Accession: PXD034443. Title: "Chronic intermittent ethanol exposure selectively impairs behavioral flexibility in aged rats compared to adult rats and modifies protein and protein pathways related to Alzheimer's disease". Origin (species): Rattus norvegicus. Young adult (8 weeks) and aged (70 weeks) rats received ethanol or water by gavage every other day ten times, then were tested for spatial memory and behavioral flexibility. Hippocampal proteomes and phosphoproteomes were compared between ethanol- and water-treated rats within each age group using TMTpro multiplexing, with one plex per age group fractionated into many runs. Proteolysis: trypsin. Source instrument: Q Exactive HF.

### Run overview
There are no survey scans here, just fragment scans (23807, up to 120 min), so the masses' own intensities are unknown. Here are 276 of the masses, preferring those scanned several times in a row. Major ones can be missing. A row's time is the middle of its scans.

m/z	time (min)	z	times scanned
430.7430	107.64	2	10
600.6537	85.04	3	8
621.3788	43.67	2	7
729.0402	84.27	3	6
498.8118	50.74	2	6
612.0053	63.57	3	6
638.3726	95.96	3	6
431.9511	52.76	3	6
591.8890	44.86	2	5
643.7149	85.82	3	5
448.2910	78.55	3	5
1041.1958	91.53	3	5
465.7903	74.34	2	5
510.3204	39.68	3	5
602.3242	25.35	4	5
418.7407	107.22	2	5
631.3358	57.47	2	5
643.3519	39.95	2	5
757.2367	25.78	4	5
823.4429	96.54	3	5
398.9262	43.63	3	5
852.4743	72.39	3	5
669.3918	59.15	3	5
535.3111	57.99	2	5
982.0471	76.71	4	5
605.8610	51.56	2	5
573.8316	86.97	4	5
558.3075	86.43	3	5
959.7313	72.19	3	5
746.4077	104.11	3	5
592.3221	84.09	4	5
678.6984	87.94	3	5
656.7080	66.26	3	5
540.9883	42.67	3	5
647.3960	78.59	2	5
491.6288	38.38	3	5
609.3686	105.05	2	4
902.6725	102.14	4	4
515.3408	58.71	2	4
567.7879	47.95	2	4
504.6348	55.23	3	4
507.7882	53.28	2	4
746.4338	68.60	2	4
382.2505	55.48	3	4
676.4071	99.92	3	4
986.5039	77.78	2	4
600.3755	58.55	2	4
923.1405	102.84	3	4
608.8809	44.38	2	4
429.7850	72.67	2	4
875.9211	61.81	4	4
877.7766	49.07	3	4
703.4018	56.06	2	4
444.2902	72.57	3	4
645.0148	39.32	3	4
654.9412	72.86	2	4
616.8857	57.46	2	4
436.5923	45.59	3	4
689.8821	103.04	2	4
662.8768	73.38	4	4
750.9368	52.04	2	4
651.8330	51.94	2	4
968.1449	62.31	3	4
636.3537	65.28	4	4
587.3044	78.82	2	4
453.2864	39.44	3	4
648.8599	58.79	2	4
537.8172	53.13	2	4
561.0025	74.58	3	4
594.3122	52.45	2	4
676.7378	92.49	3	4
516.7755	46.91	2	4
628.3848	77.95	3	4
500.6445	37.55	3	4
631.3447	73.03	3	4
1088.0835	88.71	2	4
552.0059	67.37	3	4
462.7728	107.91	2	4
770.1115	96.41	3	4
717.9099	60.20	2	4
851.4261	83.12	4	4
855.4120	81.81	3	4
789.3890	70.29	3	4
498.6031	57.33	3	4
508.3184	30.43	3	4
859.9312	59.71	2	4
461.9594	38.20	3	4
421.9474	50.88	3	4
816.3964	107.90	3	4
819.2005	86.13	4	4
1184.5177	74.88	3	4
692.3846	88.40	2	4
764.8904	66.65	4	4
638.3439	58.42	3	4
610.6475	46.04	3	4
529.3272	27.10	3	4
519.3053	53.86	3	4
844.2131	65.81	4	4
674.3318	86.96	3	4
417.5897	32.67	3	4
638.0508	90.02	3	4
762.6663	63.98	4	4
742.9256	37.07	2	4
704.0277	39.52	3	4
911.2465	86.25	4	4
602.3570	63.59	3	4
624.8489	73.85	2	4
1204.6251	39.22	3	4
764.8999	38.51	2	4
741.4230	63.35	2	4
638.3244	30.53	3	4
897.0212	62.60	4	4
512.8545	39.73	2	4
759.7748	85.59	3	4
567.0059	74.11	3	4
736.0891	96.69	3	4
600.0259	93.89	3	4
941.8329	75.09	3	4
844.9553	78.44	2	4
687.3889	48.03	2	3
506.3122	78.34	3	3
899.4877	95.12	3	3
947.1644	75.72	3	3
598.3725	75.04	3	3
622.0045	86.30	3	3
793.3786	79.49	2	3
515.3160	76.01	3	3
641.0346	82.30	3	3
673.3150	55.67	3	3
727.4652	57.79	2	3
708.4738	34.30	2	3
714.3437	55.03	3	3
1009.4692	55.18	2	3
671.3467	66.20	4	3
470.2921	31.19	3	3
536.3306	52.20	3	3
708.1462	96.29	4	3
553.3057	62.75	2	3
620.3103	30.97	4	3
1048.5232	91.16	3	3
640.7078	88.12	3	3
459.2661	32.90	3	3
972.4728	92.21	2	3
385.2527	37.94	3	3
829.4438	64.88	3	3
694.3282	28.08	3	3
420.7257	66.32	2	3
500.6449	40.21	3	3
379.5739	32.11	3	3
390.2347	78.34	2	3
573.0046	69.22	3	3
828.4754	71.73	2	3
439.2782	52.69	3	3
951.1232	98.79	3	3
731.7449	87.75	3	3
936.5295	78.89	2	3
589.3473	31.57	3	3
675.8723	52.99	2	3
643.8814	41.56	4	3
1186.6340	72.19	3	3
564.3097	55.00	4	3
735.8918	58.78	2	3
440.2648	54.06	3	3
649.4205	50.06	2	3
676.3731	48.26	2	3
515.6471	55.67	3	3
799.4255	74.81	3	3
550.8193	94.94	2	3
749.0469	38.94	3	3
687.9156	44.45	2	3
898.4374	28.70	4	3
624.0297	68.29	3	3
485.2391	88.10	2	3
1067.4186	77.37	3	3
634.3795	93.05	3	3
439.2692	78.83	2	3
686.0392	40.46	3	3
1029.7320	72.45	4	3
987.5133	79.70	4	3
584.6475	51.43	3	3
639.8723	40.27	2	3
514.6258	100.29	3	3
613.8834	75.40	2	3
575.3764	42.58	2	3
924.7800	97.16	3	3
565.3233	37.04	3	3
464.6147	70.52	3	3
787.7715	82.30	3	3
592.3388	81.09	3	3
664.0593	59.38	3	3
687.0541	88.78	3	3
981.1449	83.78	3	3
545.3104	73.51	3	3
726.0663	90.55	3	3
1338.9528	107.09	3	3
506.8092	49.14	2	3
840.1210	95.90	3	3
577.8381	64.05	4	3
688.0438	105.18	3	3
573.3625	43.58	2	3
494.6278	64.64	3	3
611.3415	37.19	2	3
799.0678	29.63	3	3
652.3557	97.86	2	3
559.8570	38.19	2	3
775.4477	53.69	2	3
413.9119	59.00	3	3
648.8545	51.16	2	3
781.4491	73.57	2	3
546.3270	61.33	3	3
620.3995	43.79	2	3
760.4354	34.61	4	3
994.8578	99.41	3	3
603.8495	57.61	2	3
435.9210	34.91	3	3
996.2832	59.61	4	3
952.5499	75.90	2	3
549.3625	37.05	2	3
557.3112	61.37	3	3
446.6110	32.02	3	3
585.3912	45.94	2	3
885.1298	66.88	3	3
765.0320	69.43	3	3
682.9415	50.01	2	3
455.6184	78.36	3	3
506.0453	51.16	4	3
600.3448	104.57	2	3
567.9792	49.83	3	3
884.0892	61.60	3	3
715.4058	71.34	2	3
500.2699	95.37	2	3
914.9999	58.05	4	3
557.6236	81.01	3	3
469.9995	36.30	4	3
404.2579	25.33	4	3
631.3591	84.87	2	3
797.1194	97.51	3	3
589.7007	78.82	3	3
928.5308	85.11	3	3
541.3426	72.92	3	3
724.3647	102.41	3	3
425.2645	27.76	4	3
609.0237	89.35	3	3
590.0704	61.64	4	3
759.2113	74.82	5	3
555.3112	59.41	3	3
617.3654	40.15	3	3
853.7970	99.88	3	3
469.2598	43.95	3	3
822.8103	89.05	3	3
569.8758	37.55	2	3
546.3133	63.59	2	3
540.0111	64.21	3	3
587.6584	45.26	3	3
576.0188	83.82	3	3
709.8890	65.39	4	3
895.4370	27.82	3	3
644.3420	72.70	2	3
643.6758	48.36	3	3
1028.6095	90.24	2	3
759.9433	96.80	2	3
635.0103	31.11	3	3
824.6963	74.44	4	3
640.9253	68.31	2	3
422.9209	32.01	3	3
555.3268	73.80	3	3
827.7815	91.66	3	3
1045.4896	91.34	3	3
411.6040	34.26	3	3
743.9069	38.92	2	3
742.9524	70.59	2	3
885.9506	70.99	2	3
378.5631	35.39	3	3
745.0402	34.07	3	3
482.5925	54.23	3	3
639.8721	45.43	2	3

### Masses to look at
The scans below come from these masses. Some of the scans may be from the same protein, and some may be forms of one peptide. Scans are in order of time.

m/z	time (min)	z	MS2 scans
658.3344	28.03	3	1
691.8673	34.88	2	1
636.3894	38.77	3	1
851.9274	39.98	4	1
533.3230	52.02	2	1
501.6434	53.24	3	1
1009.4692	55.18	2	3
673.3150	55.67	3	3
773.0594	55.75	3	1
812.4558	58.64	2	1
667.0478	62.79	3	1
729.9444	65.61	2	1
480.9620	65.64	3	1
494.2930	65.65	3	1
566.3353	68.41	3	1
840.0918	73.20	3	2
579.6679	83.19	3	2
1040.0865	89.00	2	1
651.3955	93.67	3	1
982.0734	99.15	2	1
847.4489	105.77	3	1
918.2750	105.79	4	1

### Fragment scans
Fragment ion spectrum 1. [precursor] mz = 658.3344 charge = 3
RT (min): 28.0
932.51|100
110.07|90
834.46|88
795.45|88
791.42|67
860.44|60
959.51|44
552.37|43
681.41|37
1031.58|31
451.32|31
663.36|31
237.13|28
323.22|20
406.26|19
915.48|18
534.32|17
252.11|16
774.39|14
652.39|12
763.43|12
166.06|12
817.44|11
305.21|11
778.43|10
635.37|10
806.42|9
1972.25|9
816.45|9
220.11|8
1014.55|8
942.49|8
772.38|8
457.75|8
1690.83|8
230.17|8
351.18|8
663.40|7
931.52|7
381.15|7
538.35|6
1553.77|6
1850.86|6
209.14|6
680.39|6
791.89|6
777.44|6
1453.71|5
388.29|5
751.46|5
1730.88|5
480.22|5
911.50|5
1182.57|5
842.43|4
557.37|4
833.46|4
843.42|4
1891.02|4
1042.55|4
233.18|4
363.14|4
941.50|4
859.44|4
Assignments: imm. H at 110.07; int VH-28 at 209.14; int VH at 237.13; int HN at 252.11; tag ion at 305.21; int VHN at 351.18; int HNE-18 at 363.14; int HNE at 381.15; b_1 at 406.26; y_1 at 451.32; y_5-18^2+ at 457.75; int VHNE at 480.22; b_2 at 534.32; y_2 at 552.37; a_3 at 635.37; b_3 at 663.36; y_3-18 at 663.40; y_3 at 681.41; a_4 at 763.43; y_4-18 at 777.44; y_4-17 at 778.43; b_4 at 791.42; y_4 at 795.45; y_5-17 at 915.48; y_5 at 932.51; y_6-17 at 1014.55; y_6 at 1031.58; y_7 at 1182.57
Sequences that fit:
1. [+304.2071]-TQEQC[+47.9847]VHNETK[+304.2071], 90%
Protein: Dynamin-like GTPase OPA1, mitochondrial (Opa1, Q2TA68)

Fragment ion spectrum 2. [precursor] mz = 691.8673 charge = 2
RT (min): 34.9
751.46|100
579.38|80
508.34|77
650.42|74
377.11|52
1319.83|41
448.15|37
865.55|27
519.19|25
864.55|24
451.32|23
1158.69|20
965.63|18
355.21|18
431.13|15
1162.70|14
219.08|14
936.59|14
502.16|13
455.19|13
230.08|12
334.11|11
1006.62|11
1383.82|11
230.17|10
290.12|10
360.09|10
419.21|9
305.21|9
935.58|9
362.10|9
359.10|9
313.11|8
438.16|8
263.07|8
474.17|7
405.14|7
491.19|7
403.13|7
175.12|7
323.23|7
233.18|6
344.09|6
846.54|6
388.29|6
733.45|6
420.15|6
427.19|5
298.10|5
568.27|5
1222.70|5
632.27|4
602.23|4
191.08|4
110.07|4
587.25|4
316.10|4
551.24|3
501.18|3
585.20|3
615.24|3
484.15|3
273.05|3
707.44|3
Assignments: int M[+15.9949]A-28 at 191.08; int M[+15.9949]A at 219.08; b_2 at 230.08; int DM[+15.9949] at 263.07; int M[+15.9949]AA at 290.12; tag ion at 305.21; b_3-64 at 313.11; int DM[+15.9949]A at 334.11; b_3-18 at 359.10; b_3-17 at 360.09; b_3 at 377.11; int DM[+15.9949]AA at 405.14; a_4 at 420.15; b_4-17 at 431.13; b_4 at 448.15; y_1 at 451.32; b_5-64 at 455.19; a_5 at 491.19; b_5-18 at 501.18; b_5-17 at 502.16; y_2 at 508.34; b_5 at 519.19; b_6-64 at 568.27; y_3 at 579.38; b_6-17 at 615.24; b_6 at 632.27; y_4 at 650.42; y_5-18 at 733.45; y_5 at 751.46; y_6-18 at 846.54; y_6 at 864.55; y_6 13C at 865.55; y_7 at 935.58; y_8 at 1006.62
Sequences that fit:
1. NDM[+15.9949]AALTAAGK[+304.2071], 99%
Protein: ATP synthase F(1) complex subunit gamma, mitochondrial (Atp5f1c, P35435)

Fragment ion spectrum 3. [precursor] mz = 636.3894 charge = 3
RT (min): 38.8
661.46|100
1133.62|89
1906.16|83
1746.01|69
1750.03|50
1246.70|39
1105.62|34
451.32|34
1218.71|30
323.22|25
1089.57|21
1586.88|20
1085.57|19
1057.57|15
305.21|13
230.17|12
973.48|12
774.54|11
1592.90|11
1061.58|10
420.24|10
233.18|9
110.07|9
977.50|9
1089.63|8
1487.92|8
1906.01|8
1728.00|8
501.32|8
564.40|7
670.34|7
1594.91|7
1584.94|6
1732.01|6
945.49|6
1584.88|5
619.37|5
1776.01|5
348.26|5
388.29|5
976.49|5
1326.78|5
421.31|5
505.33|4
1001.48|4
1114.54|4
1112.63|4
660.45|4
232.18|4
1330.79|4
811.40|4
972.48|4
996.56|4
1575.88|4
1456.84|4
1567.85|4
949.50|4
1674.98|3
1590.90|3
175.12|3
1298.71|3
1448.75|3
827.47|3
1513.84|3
Assignments: tag ion at 305.21; y_1 at 451.32; y_2 at 564.40; y_3 at 661.46; y_4 at 774.54; a_5 at 1105.62; b_5 at 1133.62; a_6 at 1218.71; b_6 at 1246.70; b_8 at 1456.84
Sequences that fit:
1. [+304.2071]-T[+79.9663]GK[+304.2071]ASIPLK[+304.2071], 50%
2. [+304.2071]-TGK[+304.2071]AS[+79.9663]IPLK[+304.2071], 40%
The doubt is over which residue is modified.
Protein: Dystrophin (Dmd, P11530)

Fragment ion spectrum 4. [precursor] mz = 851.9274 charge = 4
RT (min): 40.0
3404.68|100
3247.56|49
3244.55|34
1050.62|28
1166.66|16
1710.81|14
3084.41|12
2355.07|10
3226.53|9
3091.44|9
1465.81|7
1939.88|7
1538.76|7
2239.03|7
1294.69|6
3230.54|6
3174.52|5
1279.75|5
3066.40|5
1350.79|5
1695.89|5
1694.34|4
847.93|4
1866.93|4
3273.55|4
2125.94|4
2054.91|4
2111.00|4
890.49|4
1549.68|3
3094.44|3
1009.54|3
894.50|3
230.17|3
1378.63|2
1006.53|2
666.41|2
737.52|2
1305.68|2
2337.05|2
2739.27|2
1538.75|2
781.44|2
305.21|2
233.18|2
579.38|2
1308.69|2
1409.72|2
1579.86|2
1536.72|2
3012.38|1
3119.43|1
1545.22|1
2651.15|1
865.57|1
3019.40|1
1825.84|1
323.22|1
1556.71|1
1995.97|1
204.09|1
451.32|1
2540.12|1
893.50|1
Assignments: no ion series assigned
Sequences that fit: unassigned

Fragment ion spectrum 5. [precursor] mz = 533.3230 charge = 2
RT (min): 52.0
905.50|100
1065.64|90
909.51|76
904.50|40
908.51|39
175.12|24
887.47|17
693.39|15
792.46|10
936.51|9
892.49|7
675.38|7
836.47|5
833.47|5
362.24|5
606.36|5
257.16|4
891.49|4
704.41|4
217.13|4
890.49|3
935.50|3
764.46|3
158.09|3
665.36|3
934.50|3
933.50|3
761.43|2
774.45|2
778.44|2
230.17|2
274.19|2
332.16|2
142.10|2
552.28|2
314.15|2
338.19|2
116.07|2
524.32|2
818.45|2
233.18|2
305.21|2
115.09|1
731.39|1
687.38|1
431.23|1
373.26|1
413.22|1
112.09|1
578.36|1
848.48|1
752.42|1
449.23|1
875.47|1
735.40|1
Assignments: imm. R-17 at 112.09; y_1-17 at 158.09; y_1 at 175.12; y_2-17 at 257.16; y_2 at 274.19; tag ion at 305.21; b_1 at 362.24; y_3 at 373.26; parent-18^2+ at 524.32; a_3 at 578.36; b_3 at 606.36; b_4-18 at 675.38; y_6-17 at 687.38; b_4 at 693.39; y_6 at 704.41; a_5 at 764.46; b_5-18 at 774.45; b_5 at 792.46; parent at 1065.64
Sequences that fit:
1. [+304.2071]-GPFSVVR, 98%
Protein: Calcium/calmodulin dependent serine protein kinase (Cask, D4A8M2)

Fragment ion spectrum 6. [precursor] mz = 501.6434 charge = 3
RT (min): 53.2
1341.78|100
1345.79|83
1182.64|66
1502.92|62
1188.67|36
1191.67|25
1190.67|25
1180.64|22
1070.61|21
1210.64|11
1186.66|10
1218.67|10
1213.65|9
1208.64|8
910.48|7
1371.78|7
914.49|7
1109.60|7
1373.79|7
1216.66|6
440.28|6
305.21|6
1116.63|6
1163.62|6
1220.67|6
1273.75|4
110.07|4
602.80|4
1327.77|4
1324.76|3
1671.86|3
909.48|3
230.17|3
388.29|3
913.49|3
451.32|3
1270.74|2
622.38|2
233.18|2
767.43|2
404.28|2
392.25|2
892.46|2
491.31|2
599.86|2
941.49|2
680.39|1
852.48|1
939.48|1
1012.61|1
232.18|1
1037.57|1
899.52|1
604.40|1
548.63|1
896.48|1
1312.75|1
Assignments: no ion series assigned
Sequences that fit: none found

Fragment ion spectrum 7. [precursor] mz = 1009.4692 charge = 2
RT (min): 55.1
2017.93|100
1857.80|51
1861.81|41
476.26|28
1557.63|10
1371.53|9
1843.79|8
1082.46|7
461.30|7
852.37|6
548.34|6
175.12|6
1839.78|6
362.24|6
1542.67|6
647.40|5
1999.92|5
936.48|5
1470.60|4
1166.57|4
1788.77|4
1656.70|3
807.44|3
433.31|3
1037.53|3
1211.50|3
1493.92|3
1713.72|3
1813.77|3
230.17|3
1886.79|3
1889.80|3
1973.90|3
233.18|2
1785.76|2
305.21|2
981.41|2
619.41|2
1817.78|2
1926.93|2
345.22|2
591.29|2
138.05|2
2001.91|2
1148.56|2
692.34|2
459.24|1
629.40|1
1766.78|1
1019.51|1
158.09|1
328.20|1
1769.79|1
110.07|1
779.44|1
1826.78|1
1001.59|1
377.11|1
Assignments: y_1-17 at 158.09; y_1 at 175.12; tag ion at 305.21; y_3-17 at 328.20; y_3 at 345.22; b_1 at 362.24; int C[+57.0215]TD at 377.11; a_2 at 433.31; y_4-17 at 459.24; b_2 at 461.30; y_4 at 476.26; b_3 at 548.34; y_5 at 591.29; a_4 at 619.41; b_4-18 at 629.40; b_4 at 647.40; y_6 at 692.34; a_5 at 779.44; b_5 at 807.44; y_7 at 852.37; b_6 at 936.48; y_8 at 981.41; b_7-18 at 1019.51; b_7 at 1037.53; y_9 at 1082.46; b_8-18 at 1148.56; b_8 at 1166.57; y_10 at 1211.50; y_11 at 1371.53; y_12 at 1470.60; b_11 at 1542.67; y_13 at 1557.63; y_14 at 1656.70; parent at 2017.93
Sequences that fit:
1. [+304.2071]-GVSVC[+57.0215]ETEC[+57.0215]TDMGLR, 99%
Protein: Mitochondrial amidoxime reducing component 2 (Mtarc2, O88994)

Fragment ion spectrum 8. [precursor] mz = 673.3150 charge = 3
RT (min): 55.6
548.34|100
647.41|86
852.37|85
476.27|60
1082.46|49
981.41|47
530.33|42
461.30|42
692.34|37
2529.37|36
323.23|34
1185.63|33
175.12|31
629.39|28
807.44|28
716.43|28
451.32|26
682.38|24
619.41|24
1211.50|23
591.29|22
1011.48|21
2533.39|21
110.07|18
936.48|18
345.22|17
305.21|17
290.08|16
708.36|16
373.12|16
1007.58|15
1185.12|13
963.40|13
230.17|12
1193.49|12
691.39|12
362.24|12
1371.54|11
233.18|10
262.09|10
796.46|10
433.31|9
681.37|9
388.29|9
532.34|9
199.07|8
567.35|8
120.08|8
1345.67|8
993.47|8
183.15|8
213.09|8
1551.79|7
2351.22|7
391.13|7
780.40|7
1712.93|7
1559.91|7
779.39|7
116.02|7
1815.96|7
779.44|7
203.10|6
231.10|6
The same neutral mass as scan 7, in a different charge state and at about the same time. Shared peaks include scan 7's y_4, y_5, y_6, y_7, y_8, y_9, y_10 and y_11.
Assignments: y_1 at 175.12; int ET-28 at 203.10; int ET-18 at 213.09; int ET at 231.10; int C[+57.0215]T at 262.09; int C[+57.0215]E at 290.08; tag ion at 305.21; y_3 at 345.22; b_1 at 362.24; int C[+57.0215]ET-18 at 373.12; int C[+57.0215]ET at 391.13; a_2 at 433.31; b_2 at 461.30; y_4 at 476.27; b_3-18 at 530.33; b_3 at 548.34; y_5 at 591.29; a_4 at 619.41; b_4-18 at 629.39; b_4 at 647.41; y_6 at 692.34; a_5 at 779.44; b_5 at 807.44; y_7 at 852.37; b_6 at 936.48; y_8-18 at 963.40; y_8 at 981.41; y_9 at 1082.46; y_10-18 at 1193.49; y_10 at 1211.50; y_11 at 1371.54
Sequences that fit:
1. [+304.2071]-GVSVC[+57.0215]ETEC[+57.0215]TDMGLR, 99%
Protein: Mitochondrial amidoxime reducing component 2 (Mtarc2, O88994)

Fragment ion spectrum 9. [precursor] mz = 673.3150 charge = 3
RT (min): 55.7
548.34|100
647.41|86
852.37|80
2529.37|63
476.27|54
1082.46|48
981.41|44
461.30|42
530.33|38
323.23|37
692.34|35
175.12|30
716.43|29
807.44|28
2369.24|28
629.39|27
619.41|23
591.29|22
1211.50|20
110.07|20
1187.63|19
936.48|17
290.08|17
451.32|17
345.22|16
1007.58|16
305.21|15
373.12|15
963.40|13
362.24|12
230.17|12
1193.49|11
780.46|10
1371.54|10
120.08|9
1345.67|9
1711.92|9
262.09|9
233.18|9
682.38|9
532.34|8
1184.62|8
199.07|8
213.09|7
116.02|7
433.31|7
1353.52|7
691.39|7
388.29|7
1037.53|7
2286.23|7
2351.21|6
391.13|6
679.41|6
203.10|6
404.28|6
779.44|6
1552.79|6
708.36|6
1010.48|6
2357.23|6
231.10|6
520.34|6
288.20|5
The same precursor as scan 8 and at about the same time. Recurring here: scan 8's y_4, y_5, y_6, y_7, y_8, y_9, y_10 and y_11.
Assignments: y_1 at 175.12; int ET-28 at 203.10; int ET-18 at 213.09; int ET at 231.10; int C[+57.0215]T at 262.09; y_2 at 288.20; int C[+57.0215]E at 290.08; tag ion at 305.21; y_3 at 345.22; b_1 at 362.24; int C[+57.0215]ET-18 at 373.12; int C[+57.0215]ET at 391.13; a_2 at 433.31; b_2 at 461.30; y_4 at 476.27; a_3 at 520.34; b_3-18 at 530.33; b_3 at 548.34; y_5 at 591.29; a_4 at 619.41; b_4-18 at 629.39; b_4 at 647.41; y_6 at 692.34; a_5 at 779.44; b_5 at 807.44; y_7 at 852.37; b_6 at 936.48; y_8-18 at 963.40; y_8 at 981.41; b_7 at 1037.53; y_9 at 1082.46; y_10-18 at 1193.49; y_10 at 1211.50; y_11-18 at 1353.52; y_11 at 1371.54
Sequences that fit:
1. [+304.2071]-GVSVC[+57.0215]ETEC[+57.0215]TDMGLR, 99%
Protein: Mitochondrial amidoxime reducing component 2 (Mtarc2, O88994)

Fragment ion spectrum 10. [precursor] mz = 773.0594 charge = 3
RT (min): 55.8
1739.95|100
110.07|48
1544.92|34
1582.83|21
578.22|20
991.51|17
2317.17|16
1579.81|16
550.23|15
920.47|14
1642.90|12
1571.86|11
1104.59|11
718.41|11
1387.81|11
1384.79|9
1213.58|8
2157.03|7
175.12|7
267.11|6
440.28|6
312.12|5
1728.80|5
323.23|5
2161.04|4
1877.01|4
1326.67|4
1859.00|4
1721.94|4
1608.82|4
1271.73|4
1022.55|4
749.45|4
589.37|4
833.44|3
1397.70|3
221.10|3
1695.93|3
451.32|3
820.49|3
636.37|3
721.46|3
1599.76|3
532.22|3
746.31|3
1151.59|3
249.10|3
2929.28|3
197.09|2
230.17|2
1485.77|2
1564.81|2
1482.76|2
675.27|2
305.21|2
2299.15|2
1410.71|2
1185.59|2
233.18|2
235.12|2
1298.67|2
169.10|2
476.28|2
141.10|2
Assignments: imm. H at 110.07; y_1 at 175.12; tag ion at 305.21; y_4 at 476.28; y_5 at 589.37; y_6 at 718.41; y_7 at 833.44; y_8 at 920.47; y_9 at 991.51; y_10 at 1104.59; a_8 at 1185.59; b_8 at 1213.58; a_9 at 1298.67; b_9 at 1326.67; b_10 at 1397.70; b_12 at 1599.76; b_13 at 1728.80; parent at 2317.17
Sequences that fit:
1. [+304.2071]-VN[-17.0265]DEHPAYLASDEITTVR, 35%
2. other, 65%
Protein: Dynamin-like GTPase OPA1, mitochondrial (Opa1, Q2TA68), if the peptide is right

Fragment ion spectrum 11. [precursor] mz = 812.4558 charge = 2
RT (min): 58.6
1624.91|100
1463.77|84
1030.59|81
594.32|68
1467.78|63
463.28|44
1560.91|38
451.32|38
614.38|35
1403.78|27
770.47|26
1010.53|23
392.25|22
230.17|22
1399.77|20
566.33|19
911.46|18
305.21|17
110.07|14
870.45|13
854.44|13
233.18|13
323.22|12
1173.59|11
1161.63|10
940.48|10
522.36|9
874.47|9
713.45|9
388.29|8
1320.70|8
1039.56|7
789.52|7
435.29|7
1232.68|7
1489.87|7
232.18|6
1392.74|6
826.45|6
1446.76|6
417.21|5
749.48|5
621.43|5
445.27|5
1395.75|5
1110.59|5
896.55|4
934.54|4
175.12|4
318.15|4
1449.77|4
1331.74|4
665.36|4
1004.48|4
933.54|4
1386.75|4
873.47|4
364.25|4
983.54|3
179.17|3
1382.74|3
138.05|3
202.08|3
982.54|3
Assignments: tag ion at 305.21; int PYG at 318.15; a_1 at 364.25; b_1 at 392.25; int PYGV at 417.21; a_2 at 435.29; b_2-18 at 445.27; y_1 at 451.32; b_2 at 463.28; a_3 at 566.33; b_3 at 594.32; y_2 at 614.38; y_3 at 713.45; y_4 at 770.47; a_5 at 826.45; b_5 at 854.44; b_6 at 911.46; y_5 at 933.54; y_5 13C at 934.54; a_7 at 982.54; a_7 13C at 983.54; b_7 at 1010.53; y_6 at 1030.59; y_7 at 1161.63; b_8 at 1173.59; y_8 at 1232.68
Sequences that fit:
1. [+304.2071]-SAMPYGVYK[+304.2071], 99%
Protein: Arginyl-tRNA--protein transferase 1 (Ate1, A0A8I6AL43)

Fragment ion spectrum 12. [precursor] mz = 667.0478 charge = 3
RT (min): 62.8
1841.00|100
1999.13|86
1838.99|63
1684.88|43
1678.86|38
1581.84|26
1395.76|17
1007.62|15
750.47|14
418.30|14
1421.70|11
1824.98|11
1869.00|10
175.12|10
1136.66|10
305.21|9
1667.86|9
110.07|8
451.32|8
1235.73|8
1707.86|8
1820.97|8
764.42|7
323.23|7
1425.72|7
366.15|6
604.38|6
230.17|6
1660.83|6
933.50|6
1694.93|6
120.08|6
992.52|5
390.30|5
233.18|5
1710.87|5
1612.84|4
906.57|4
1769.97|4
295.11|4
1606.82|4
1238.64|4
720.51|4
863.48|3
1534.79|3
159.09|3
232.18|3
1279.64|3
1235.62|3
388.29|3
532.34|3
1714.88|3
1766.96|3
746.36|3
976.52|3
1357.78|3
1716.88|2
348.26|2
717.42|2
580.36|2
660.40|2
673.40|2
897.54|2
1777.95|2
Assignments: imm. W at 159.09; y_1 at 175.12; tag ion at 305.21; a_1 at 390.30; b_1 at 418.30; b_2 at 604.38; y_3 at 720.51; b_3 at 764.42; b_4 at 863.48; y_5 at 906.57; b_5 at 992.52; y_6 at 1007.62; y_7 at 1136.66; y_8 at 1235.73; b_8 at 1279.64; y_9 at 1395.76; y_10 at 1581.84; parent at 1999.13
Sequences that fit:
1. [+304.2071]-LWC[+57.0215]VETGEIK[+304.2071]R, 99%
Protein: Target of rapamycin complex subunit LST8 (Mlst8, Q9Z2K5)

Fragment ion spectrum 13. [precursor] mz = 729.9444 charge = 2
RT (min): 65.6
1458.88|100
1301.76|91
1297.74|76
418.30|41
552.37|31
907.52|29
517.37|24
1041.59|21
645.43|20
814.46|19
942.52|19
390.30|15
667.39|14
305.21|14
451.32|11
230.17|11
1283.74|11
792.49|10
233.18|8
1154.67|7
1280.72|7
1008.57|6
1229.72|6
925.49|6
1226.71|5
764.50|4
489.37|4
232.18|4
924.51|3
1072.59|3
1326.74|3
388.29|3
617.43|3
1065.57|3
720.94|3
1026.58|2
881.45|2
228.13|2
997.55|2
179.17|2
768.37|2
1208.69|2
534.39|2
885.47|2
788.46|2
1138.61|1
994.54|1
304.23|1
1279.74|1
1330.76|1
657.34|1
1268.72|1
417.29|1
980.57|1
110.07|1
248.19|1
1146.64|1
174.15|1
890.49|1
Assignments: int VQ at 228.13; tag ion at 305.21; a_1 at 390.30; b_1 at 418.30; y_1 at 451.32; a_2 at 489.37; b_2 at 517.37; y_2 at 552.37; a_3 at 617.43; b_3 at 645.43; y_3 at 667.39; parent-18^2+ at 720.94; a_4 at 764.50; b_4 at 792.49; y_4 at 814.46; b_5-17 at 890.49; b_5 at 907.52; y_5-18 at 924.51; y_5-17 at 925.49; y_5 at 942.52; a_6 at 980.57; b_6 at 1008.57; y_6 at 1041.59; parent at 1458.88
Sequences that fit:
1. [+304.2071]-LVQFDTK[+304.2071], 99%
Protein: Mitochondrial amidoxime reducing component 2 (Mtarc2, O88994)

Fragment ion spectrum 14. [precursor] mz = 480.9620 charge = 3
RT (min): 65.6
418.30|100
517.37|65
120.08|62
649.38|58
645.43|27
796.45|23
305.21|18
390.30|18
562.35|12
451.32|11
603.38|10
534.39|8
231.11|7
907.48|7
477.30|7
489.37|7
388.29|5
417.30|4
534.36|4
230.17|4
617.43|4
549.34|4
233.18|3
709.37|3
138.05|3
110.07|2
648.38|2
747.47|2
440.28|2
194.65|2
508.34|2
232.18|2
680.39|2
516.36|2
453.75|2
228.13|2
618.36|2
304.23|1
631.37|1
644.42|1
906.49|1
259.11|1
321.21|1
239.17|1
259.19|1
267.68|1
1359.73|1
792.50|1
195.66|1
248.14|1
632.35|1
Compared with scan 13, this peptide measures about 18.01 Da lighter. The peaks in common include that scan's b_1, b_2, b_3, b_4 and y_1. Shifted by that mass: scan 13's y_2 to 534.36, y_3 to 649.38, y_4 to 796.45.
Assignments: imm. F at 120.08; int VQ at 228.13; y_2^2+ at 267.68; tag ion at 305.21; a_1 at 390.30; b_1 at 418.30; y_1 at 451.32; y_5-18^2+ at 453.75; a_2 at 489.37; b_2 at 517.37; y_2 at 534.36; a_3 at 617.43; y_3-18 at 631.37; y_3-17 at 632.35; b_3 at 645.43; y_3 at 649.38; b_4 at 792.50; y_4 at 796.45; y_5-17 at 907.48
Sequences that fit:
1. [+304.2071]-LVQFDT[-18.0106]K[+304.2071], 90%
Protein: Mitochondrial amidoxime reducing component 2 (Mtarc2, O88994)

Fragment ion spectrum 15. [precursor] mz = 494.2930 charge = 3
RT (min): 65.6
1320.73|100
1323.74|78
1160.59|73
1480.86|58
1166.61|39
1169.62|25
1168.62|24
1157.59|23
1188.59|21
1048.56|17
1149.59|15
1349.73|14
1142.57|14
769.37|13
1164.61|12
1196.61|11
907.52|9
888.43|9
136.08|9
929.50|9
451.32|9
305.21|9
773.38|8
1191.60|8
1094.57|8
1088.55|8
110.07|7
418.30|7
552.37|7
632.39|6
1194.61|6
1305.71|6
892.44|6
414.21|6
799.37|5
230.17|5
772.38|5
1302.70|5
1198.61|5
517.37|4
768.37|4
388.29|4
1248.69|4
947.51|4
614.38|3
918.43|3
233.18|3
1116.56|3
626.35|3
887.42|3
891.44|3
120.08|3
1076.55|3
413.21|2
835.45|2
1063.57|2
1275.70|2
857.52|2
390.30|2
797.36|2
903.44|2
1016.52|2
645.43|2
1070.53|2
Assignments: imm. F at 120.08; tag ion at 305.21; a_1 at 390.30; b_1 at 418.30; y_1 at 451.32; b_2 at 517.37; y_2 at 552.37; b_3 at 645.43; b_5 at 929.50; y_6 at 1063.57; parent at 1480.86
Sequences that fit:
1. [+304.2071]-LVQFDTK[+304.2071] plus a sodium ion in place of a proton (+21.982 Da), site not determined, 40%
2. other, 60%
Protein: Mitochondrial amidoxime reducing component 2 (Mtarc2, O88994), if the peptide is right

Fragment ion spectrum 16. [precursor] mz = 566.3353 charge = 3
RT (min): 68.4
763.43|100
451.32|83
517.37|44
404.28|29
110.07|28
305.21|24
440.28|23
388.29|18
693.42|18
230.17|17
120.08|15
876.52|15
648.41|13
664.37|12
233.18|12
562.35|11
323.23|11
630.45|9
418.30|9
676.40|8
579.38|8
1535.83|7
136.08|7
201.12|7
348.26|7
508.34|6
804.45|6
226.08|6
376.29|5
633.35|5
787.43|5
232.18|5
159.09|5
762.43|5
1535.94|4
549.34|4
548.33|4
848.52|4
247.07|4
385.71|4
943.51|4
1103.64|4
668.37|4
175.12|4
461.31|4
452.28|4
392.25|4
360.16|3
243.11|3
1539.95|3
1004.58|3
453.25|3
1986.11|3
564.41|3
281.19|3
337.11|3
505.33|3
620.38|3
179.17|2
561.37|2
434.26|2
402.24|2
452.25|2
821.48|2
Assignments: int QN at 243.11; int MD at 247.07; tag ion at 305.21; int LMD at 360.16; a_1 at 376.29; b_1 at 404.28; y_1 at 451.32; b_2 at 517.37; y_2-18 at 561.37; y_2-17 at 562.35; y_2 at 579.38; b_3 at 648.41; y_3-17 at 676.40; y_3 at 693.42; b_4 at 763.43; y_4-17 at 804.45; y_4 at 821.48; a_5 at 848.52; b_5 at 876.52; b_6 at 1004.58
Sequences that fit:
1. [+304.2071]-VLMDLQNQK[+304.2071], 99%
Protein: Dystrophin (Dmd, P11530)

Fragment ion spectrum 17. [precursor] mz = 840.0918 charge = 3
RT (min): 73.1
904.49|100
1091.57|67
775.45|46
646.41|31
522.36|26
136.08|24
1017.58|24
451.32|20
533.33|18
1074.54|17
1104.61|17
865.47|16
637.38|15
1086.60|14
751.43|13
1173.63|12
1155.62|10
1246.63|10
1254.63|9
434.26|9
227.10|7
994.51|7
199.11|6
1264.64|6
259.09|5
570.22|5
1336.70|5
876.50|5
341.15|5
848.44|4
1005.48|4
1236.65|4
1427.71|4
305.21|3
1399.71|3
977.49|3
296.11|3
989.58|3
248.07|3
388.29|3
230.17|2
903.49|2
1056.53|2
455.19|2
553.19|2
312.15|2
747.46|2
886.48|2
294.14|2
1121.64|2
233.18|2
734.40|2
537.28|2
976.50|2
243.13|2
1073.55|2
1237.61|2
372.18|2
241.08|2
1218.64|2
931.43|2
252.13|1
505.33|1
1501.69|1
Assignments: imm. Y at 136.08; int PE-28 at 199.11; int PE at 227.10; int EE-18 at 241.08; int LE at 243.13; int SC[+57.0215] at 248.07; int EE at 259.09; tag ion at 305.21; int PEN at 341.15; int LEE at 372.18; b_1 at 434.26; y_1 at 451.32; int PENN at 455.19; a_2 at 505.33; y_2 at 522.36; b_2 at 533.33; y_7-18^2+ at 537.28; int PENND at 570.22; y_3 at 637.38; b_3 at 646.41; y_4-17 at 734.40; a_4 at 747.46; y_4 at 751.43; b_4 at 775.45; y_5-17 at 848.44; y_5 at 865.47; a_5 at 876.50; b_5-18 at 886.48; b_5 at 904.49; y_6-18 at 976.50; y_6-17 at 977.49; a_6 at 989.58; y_6 at 994.51; b_6 at 1017.58; y_7-18 at 1073.55; y_7-17 at 1074.54; b_7-18 at 1086.60; y_7 at 1091.57; b_7 at 1104.61; a_8 at 1236.65; y_8-17 at 1237.61; b_8-18 at 1246.63; y_8 at 1254.63; b_8 at 1264.64; a_9 at 1399.71; b_9 at 1427.71; y_10 at 1501.69
Sequences that fit:
1. [+304.2071]-EVLEEISC[+57.0215]YPENNDAK[+304.2071], 99%
Protein: Calcium/calmodulin dependent serine protein kinase (Cask, D4A8M2)

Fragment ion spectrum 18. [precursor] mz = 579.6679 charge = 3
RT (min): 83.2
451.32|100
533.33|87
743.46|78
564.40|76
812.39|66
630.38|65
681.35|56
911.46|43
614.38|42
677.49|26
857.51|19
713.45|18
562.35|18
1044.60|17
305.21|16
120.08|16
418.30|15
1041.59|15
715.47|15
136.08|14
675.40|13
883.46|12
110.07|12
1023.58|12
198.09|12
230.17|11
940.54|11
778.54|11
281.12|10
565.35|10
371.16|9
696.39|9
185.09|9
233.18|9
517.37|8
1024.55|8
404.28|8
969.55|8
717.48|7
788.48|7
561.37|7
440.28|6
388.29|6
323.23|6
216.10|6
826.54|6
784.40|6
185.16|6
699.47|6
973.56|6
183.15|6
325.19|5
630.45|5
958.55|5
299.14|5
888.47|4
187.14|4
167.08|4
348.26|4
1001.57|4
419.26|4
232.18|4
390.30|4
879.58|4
Assignments: imm. F at 120.08; imm. Y at 136.08; tag ion at 305.21; b_1 at 419.26; y_1 at 451.32; y_2 at 614.38; b_3 at 681.35; y_3 at 713.45; a_4 at 784.40; b_4 at 812.39; y_4 at 826.54; a_5 at 883.46; b_5 at 911.46; b_6 at 1024.55
Sequences that fit:
1. [+304.2071]-NFDMVIVYK[+304.2071], 99%
Protein: FACT complex subunit (Supt16h, D4A4J0)

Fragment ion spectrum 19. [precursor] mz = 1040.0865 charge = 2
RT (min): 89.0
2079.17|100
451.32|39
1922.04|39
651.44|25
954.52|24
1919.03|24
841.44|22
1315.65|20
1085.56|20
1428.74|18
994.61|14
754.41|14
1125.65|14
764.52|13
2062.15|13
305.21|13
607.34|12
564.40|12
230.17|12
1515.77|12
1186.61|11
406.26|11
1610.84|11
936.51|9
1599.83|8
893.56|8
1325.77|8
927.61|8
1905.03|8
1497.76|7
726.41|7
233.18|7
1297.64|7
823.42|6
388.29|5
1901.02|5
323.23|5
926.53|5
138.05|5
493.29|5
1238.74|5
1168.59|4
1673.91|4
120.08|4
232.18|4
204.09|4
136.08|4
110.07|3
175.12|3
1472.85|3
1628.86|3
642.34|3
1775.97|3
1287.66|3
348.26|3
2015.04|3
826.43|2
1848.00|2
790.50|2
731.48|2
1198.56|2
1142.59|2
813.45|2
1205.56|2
Assignments: imm. F at 120.08; tag ion at 305.21; b_1 at 406.26; y_1 at 451.32; b_2 at 493.29; y_2 at 564.40; b_3 at 607.34; y_3 at 651.44; a_4 at 726.41; b_4 at 754.41; y_4 at 764.52; a_5 at 813.45; b_5-18 at 823.42; b_5 at 841.44; y_5 at 893.56; a_6 at 926.53; b_6-18 at 936.51; b_6 at 954.52; y_6 at 994.61; b_7 at 1085.56; y_7 at 1125.65; b_8-18 at 1168.59; b_8 at 1186.61; y_8 at 1238.74; a_9 at 1287.66; b_9-18 at 1297.64; b_9 at 1315.65; y_9 at 1325.77; b_10 at 1428.74; y_10 at 1472.85; b_11-18 at 1497.76; b_11 at 1515.77; b_12-18 at 1610.84; b_12 at 1628.86; y_12 at 1673.91; parent at 2079.17
Sequences that fit:
1. [+304.2071]-TSNFSLMTELSIK[+304.2071], 99%
Protein: Target of rapamycin complex subunit LST8 (Mlst8, Q9Z2K5)

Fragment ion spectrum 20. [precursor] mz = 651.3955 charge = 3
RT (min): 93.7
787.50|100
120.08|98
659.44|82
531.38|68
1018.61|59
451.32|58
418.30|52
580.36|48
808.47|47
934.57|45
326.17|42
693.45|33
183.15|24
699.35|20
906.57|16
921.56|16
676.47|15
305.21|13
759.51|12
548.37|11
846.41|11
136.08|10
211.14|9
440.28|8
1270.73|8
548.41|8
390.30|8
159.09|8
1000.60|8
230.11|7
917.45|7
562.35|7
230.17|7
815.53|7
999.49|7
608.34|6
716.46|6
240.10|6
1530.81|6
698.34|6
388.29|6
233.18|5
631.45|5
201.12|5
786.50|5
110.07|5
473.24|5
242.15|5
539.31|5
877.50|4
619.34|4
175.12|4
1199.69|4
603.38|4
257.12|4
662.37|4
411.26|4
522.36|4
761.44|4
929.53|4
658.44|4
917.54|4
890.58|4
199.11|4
Assignments: imm. F at 120.08; int PL-28 at 183.15; int PL at 211.14; int LQ at 242.15; int QQ at 257.12; tag ion at 305.21; int PLD at 326.17; a_1 at 390.30; b_1 at 418.30; y_1 at 451.32; int FPLD at 473.24; b_2 at 531.38; y_2-18 at 562.35; y_2 at 580.36; a_3 at 631.45; b_3 at 659.44; y_3 at 693.45; a_4 at 759.51; b_4 at 787.50; y_4 at 808.47; a_5 at 906.57; b_5-17 at 917.54; y_5 at 921.56; b_5 at 934.57; y_6-18 at 1000.60; y_6 at 1018.61
Sequences that fit:
1. [+304.2071]-LLQQFPLDLEK[+304.2071], 99%
Protein: Dystrophin (Dmd, P11530)

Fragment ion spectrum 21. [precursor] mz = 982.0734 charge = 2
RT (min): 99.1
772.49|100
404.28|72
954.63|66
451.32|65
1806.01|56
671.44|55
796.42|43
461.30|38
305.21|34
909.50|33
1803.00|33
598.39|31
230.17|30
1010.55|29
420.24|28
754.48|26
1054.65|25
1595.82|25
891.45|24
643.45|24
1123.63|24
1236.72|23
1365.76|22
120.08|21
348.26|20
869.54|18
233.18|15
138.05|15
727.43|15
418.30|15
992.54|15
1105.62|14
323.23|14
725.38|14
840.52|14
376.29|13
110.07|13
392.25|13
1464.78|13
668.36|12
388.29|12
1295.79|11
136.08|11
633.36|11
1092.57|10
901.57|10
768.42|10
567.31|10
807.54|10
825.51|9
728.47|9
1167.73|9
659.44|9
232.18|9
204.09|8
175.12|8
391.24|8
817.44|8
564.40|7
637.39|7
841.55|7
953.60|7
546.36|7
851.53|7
Assignments: imm. F at 120.08; tag ion at 305.21; a_1 at 392.25; b_1 at 420.24; y_1 at 451.32; b_2 at 567.31; y_2 at 598.39; b_3 at 668.36; b_4 at 725.38; y_3 at 727.43; a_5 at 768.42; b_5 at 796.42; y_4 at 840.52; b_6 at 909.50; y_5 at 953.60; b_7-18 at 992.54; b_7 at 1010.55; y_6 at 1054.65; b_8-18 at 1105.62; b_8 at 1123.63; y_7 at 1167.73; b_9 at 1236.72; y_9 at 1295.79; b_10 at 1365.76
Sequences that fit:
1. [+304.2071]-DFTGAITLLEFK[+304.2071], 99%
Protein: Intraflagellar transport protein 56 (Ift56, Q5U2N8)

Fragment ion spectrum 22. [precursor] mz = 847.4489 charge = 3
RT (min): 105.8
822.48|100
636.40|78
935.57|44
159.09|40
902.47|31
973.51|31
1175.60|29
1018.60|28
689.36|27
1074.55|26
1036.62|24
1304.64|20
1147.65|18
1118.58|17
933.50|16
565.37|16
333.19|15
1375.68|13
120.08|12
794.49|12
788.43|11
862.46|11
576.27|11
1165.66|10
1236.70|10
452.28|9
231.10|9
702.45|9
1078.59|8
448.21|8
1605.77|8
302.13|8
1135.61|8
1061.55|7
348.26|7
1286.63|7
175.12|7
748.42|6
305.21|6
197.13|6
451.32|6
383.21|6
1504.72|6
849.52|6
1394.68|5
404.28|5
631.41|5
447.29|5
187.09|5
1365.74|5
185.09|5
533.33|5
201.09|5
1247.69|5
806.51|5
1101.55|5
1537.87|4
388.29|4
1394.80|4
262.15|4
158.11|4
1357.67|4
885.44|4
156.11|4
Assignments: imm. F at 120.08; imm. W at 159.09; y_1 at 175.12; int EA at 201.09; int TE at 231.10; y_2 at 262.15; int TEA at 302.13; tag ion at 305.21; y_3 at 333.19; y_4 at 448.21; b_1 at 452.28; b_2 at 565.37; y_5 at 576.27; b_3 at 636.40; y_6 at 689.36; y_7 at 788.43; a_4 at 794.49; b_4 at 822.48; y_8-17 at 885.44; y_8 at 902.47; b_5 at 935.57; y_9 at 973.51; b_6-18 at 1018.60; b_6 at 1036.62; y_10 at 1074.55; b_7-18 at 1147.65; b_7 at 1165.66; y_11 at 1175.60; b_8 at 1236.70; y_12-18 at 1286.63; y_12 at 1304.64; y_13-18 at 1357.67; b_9 at 1365.74; y_13 at 1375.68; y_14 at 1504.72; y_15 at 1605.77
Sequences that fit:
1. [+304.2071]-FLAWITEAETTANVLQDASR, 99%
Protein: Dystrophin (Dmd, P11530)

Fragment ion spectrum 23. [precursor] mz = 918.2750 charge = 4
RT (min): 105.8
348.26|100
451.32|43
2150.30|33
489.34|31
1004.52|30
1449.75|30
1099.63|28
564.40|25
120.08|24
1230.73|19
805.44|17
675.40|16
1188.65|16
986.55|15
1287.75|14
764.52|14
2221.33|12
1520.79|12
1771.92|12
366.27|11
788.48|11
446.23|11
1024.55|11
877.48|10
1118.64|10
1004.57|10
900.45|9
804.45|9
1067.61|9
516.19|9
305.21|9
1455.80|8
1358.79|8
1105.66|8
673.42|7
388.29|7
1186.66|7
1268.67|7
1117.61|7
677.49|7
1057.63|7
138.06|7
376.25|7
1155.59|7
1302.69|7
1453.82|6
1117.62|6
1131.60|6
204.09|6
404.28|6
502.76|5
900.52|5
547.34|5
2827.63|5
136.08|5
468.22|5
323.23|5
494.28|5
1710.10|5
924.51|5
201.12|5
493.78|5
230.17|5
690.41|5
Assignments: imm. F at 120.08; int SL at 201.12; tag ion at 305.21; a_1 at 348.26; b_1 at 376.25; y_1 at 451.32; b_2 at 489.34; int PSSED at 516.19; y_7^2+ at 547.34; y_2 at 564.40; b_4 at 673.42; y_3 at 677.49; y_4 at 764.52; b_7 at 1004.52; b_8 at 1117.61; b_9 at 1188.65; b_10 at 1302.69; b_11 at 1449.75; b_12 at 1520.79; y_10 at 1710.10; y_14 at 2150.30; y_15 at 2221.33
Sequences that fit:
1. [+304.2071]-ALPSSEDLANFAPDLDK[+304.2071]IAESLSLLK[+304.2071], 99%
Protein: Dynamin-like GTPase OPA1, mitochondrial (Opa1, Q2TA68)

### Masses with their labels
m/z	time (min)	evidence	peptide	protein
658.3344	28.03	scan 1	[+304.2071]-TQEQC[+47.9847]VHNETK[+304.2071]	Opa1
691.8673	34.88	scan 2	NDM[+15.9949]AALTAAGK[+304.2071]	Atp5f1c
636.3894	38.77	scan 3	[+304.2071]-T[+79.9663]GK[+304.2071]ASIPLK[+304.2071] (site uncertain)	Dmd
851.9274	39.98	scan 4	not assigned	-
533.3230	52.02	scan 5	[+304.2071]-GPFSVVR	Cask
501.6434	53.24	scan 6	not assigned	-
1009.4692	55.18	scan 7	[+304.2071]-GVSVC[+57.0215]ETEC[+57.0215]TDMGLR	Mtarc2
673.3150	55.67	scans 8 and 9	[+304.2071]-GVSVC[+57.0215]ETEC[+57.0215]TDMGLR	Mtarc2
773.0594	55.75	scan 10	[+304.2071]-VN[-17.0265]DEHPAYLASDEITTVR (only a guess)	Opa1, if the peptide is right
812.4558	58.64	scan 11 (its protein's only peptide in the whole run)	[+304.2071]-SAMPYGVYK[+304.2071]	Ate1 (rests on one peptide)
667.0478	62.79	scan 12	[+304.2071]-LWC[+57.0215]VETGEIK[+304.2071]R	Mlst8
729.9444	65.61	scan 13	[+304.2071]-LVQFDTK[+304.2071]	Mtarc2
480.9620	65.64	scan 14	[+304.2071]-LVQFDT[-18.0106]K[+304.2071]	Mtarc2
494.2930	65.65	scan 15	[+304.2071]-LVQFDTK[+304.2071] + a sodium ion in place of a proton (+21.982 Da) (site open) (only a guess)	Mtarc2, if the peptide is right
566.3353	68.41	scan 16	[+304.2071]-VLMDLQNQK[+304.2071]	Dmd
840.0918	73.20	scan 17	[+304.2071]-EVLEEISC[+57.0215]YPENNDAK[+304.2071]	Cask
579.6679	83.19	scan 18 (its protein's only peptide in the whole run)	[+304.2071]-NFDMVIVYK[+304.2071]	Supt16h (rests on one peptide)
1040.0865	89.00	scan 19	[+304.2071]-TSNFSLMTELSIK[+304.2071]	Mlst8
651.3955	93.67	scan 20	[+304.2071]-LLQQFPLDLEK[+304.2071]	Dmd
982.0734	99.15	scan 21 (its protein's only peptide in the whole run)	[+304.2071]-DFTGAITLLEFK[+304.2071]	Ift56 (rests on one peptide)
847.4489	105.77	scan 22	[+304.2071]-FLAWITEAETTANVLQDASR	Dmd
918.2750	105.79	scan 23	[+304.2071]-ALPSSEDLANFAPDLDK[+304.2071]IAESLSLLK[+304.2071]	Opa1

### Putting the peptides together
- Scans 1 and 23: 2 peptides of Dynamin-like GTPase OPA1, mitochondrial (Opa1, Q2TA68). These scans cover residues 155-180 and 782-792 of its 960 residues. Scan 10 may belong here too.
- Scans 3, 16, 20 and 22: 4 peptides of Dystrophin (Dmd, P11530). These scans cover residues 449-457, 1774-1782 and 2682-2712 of its 3677 residues.
- Scans 5 and 17: 2 peptides of Calcium/calmodulin dependent serine protein kinase (Cask, D4A8M2). These scans cover residues 21-27 and 411-426 of its 926 residues.
- Scans 7, 8, 9, 13 and 14: 2 peptides of Mitochondrial amidoxime reducing component 2 (Mtarc2, O88994). These scans cover residues 70-84 and 179-185 of its 338 residues. Scan 15 may belong here too.
- Scans 12 and 19: 2 peptides of Target of rapamycin complex subunit LST8 (Mlst8, Q9Z2K5). These scans cover residues 249-261 and 296-306 of its 326 residues.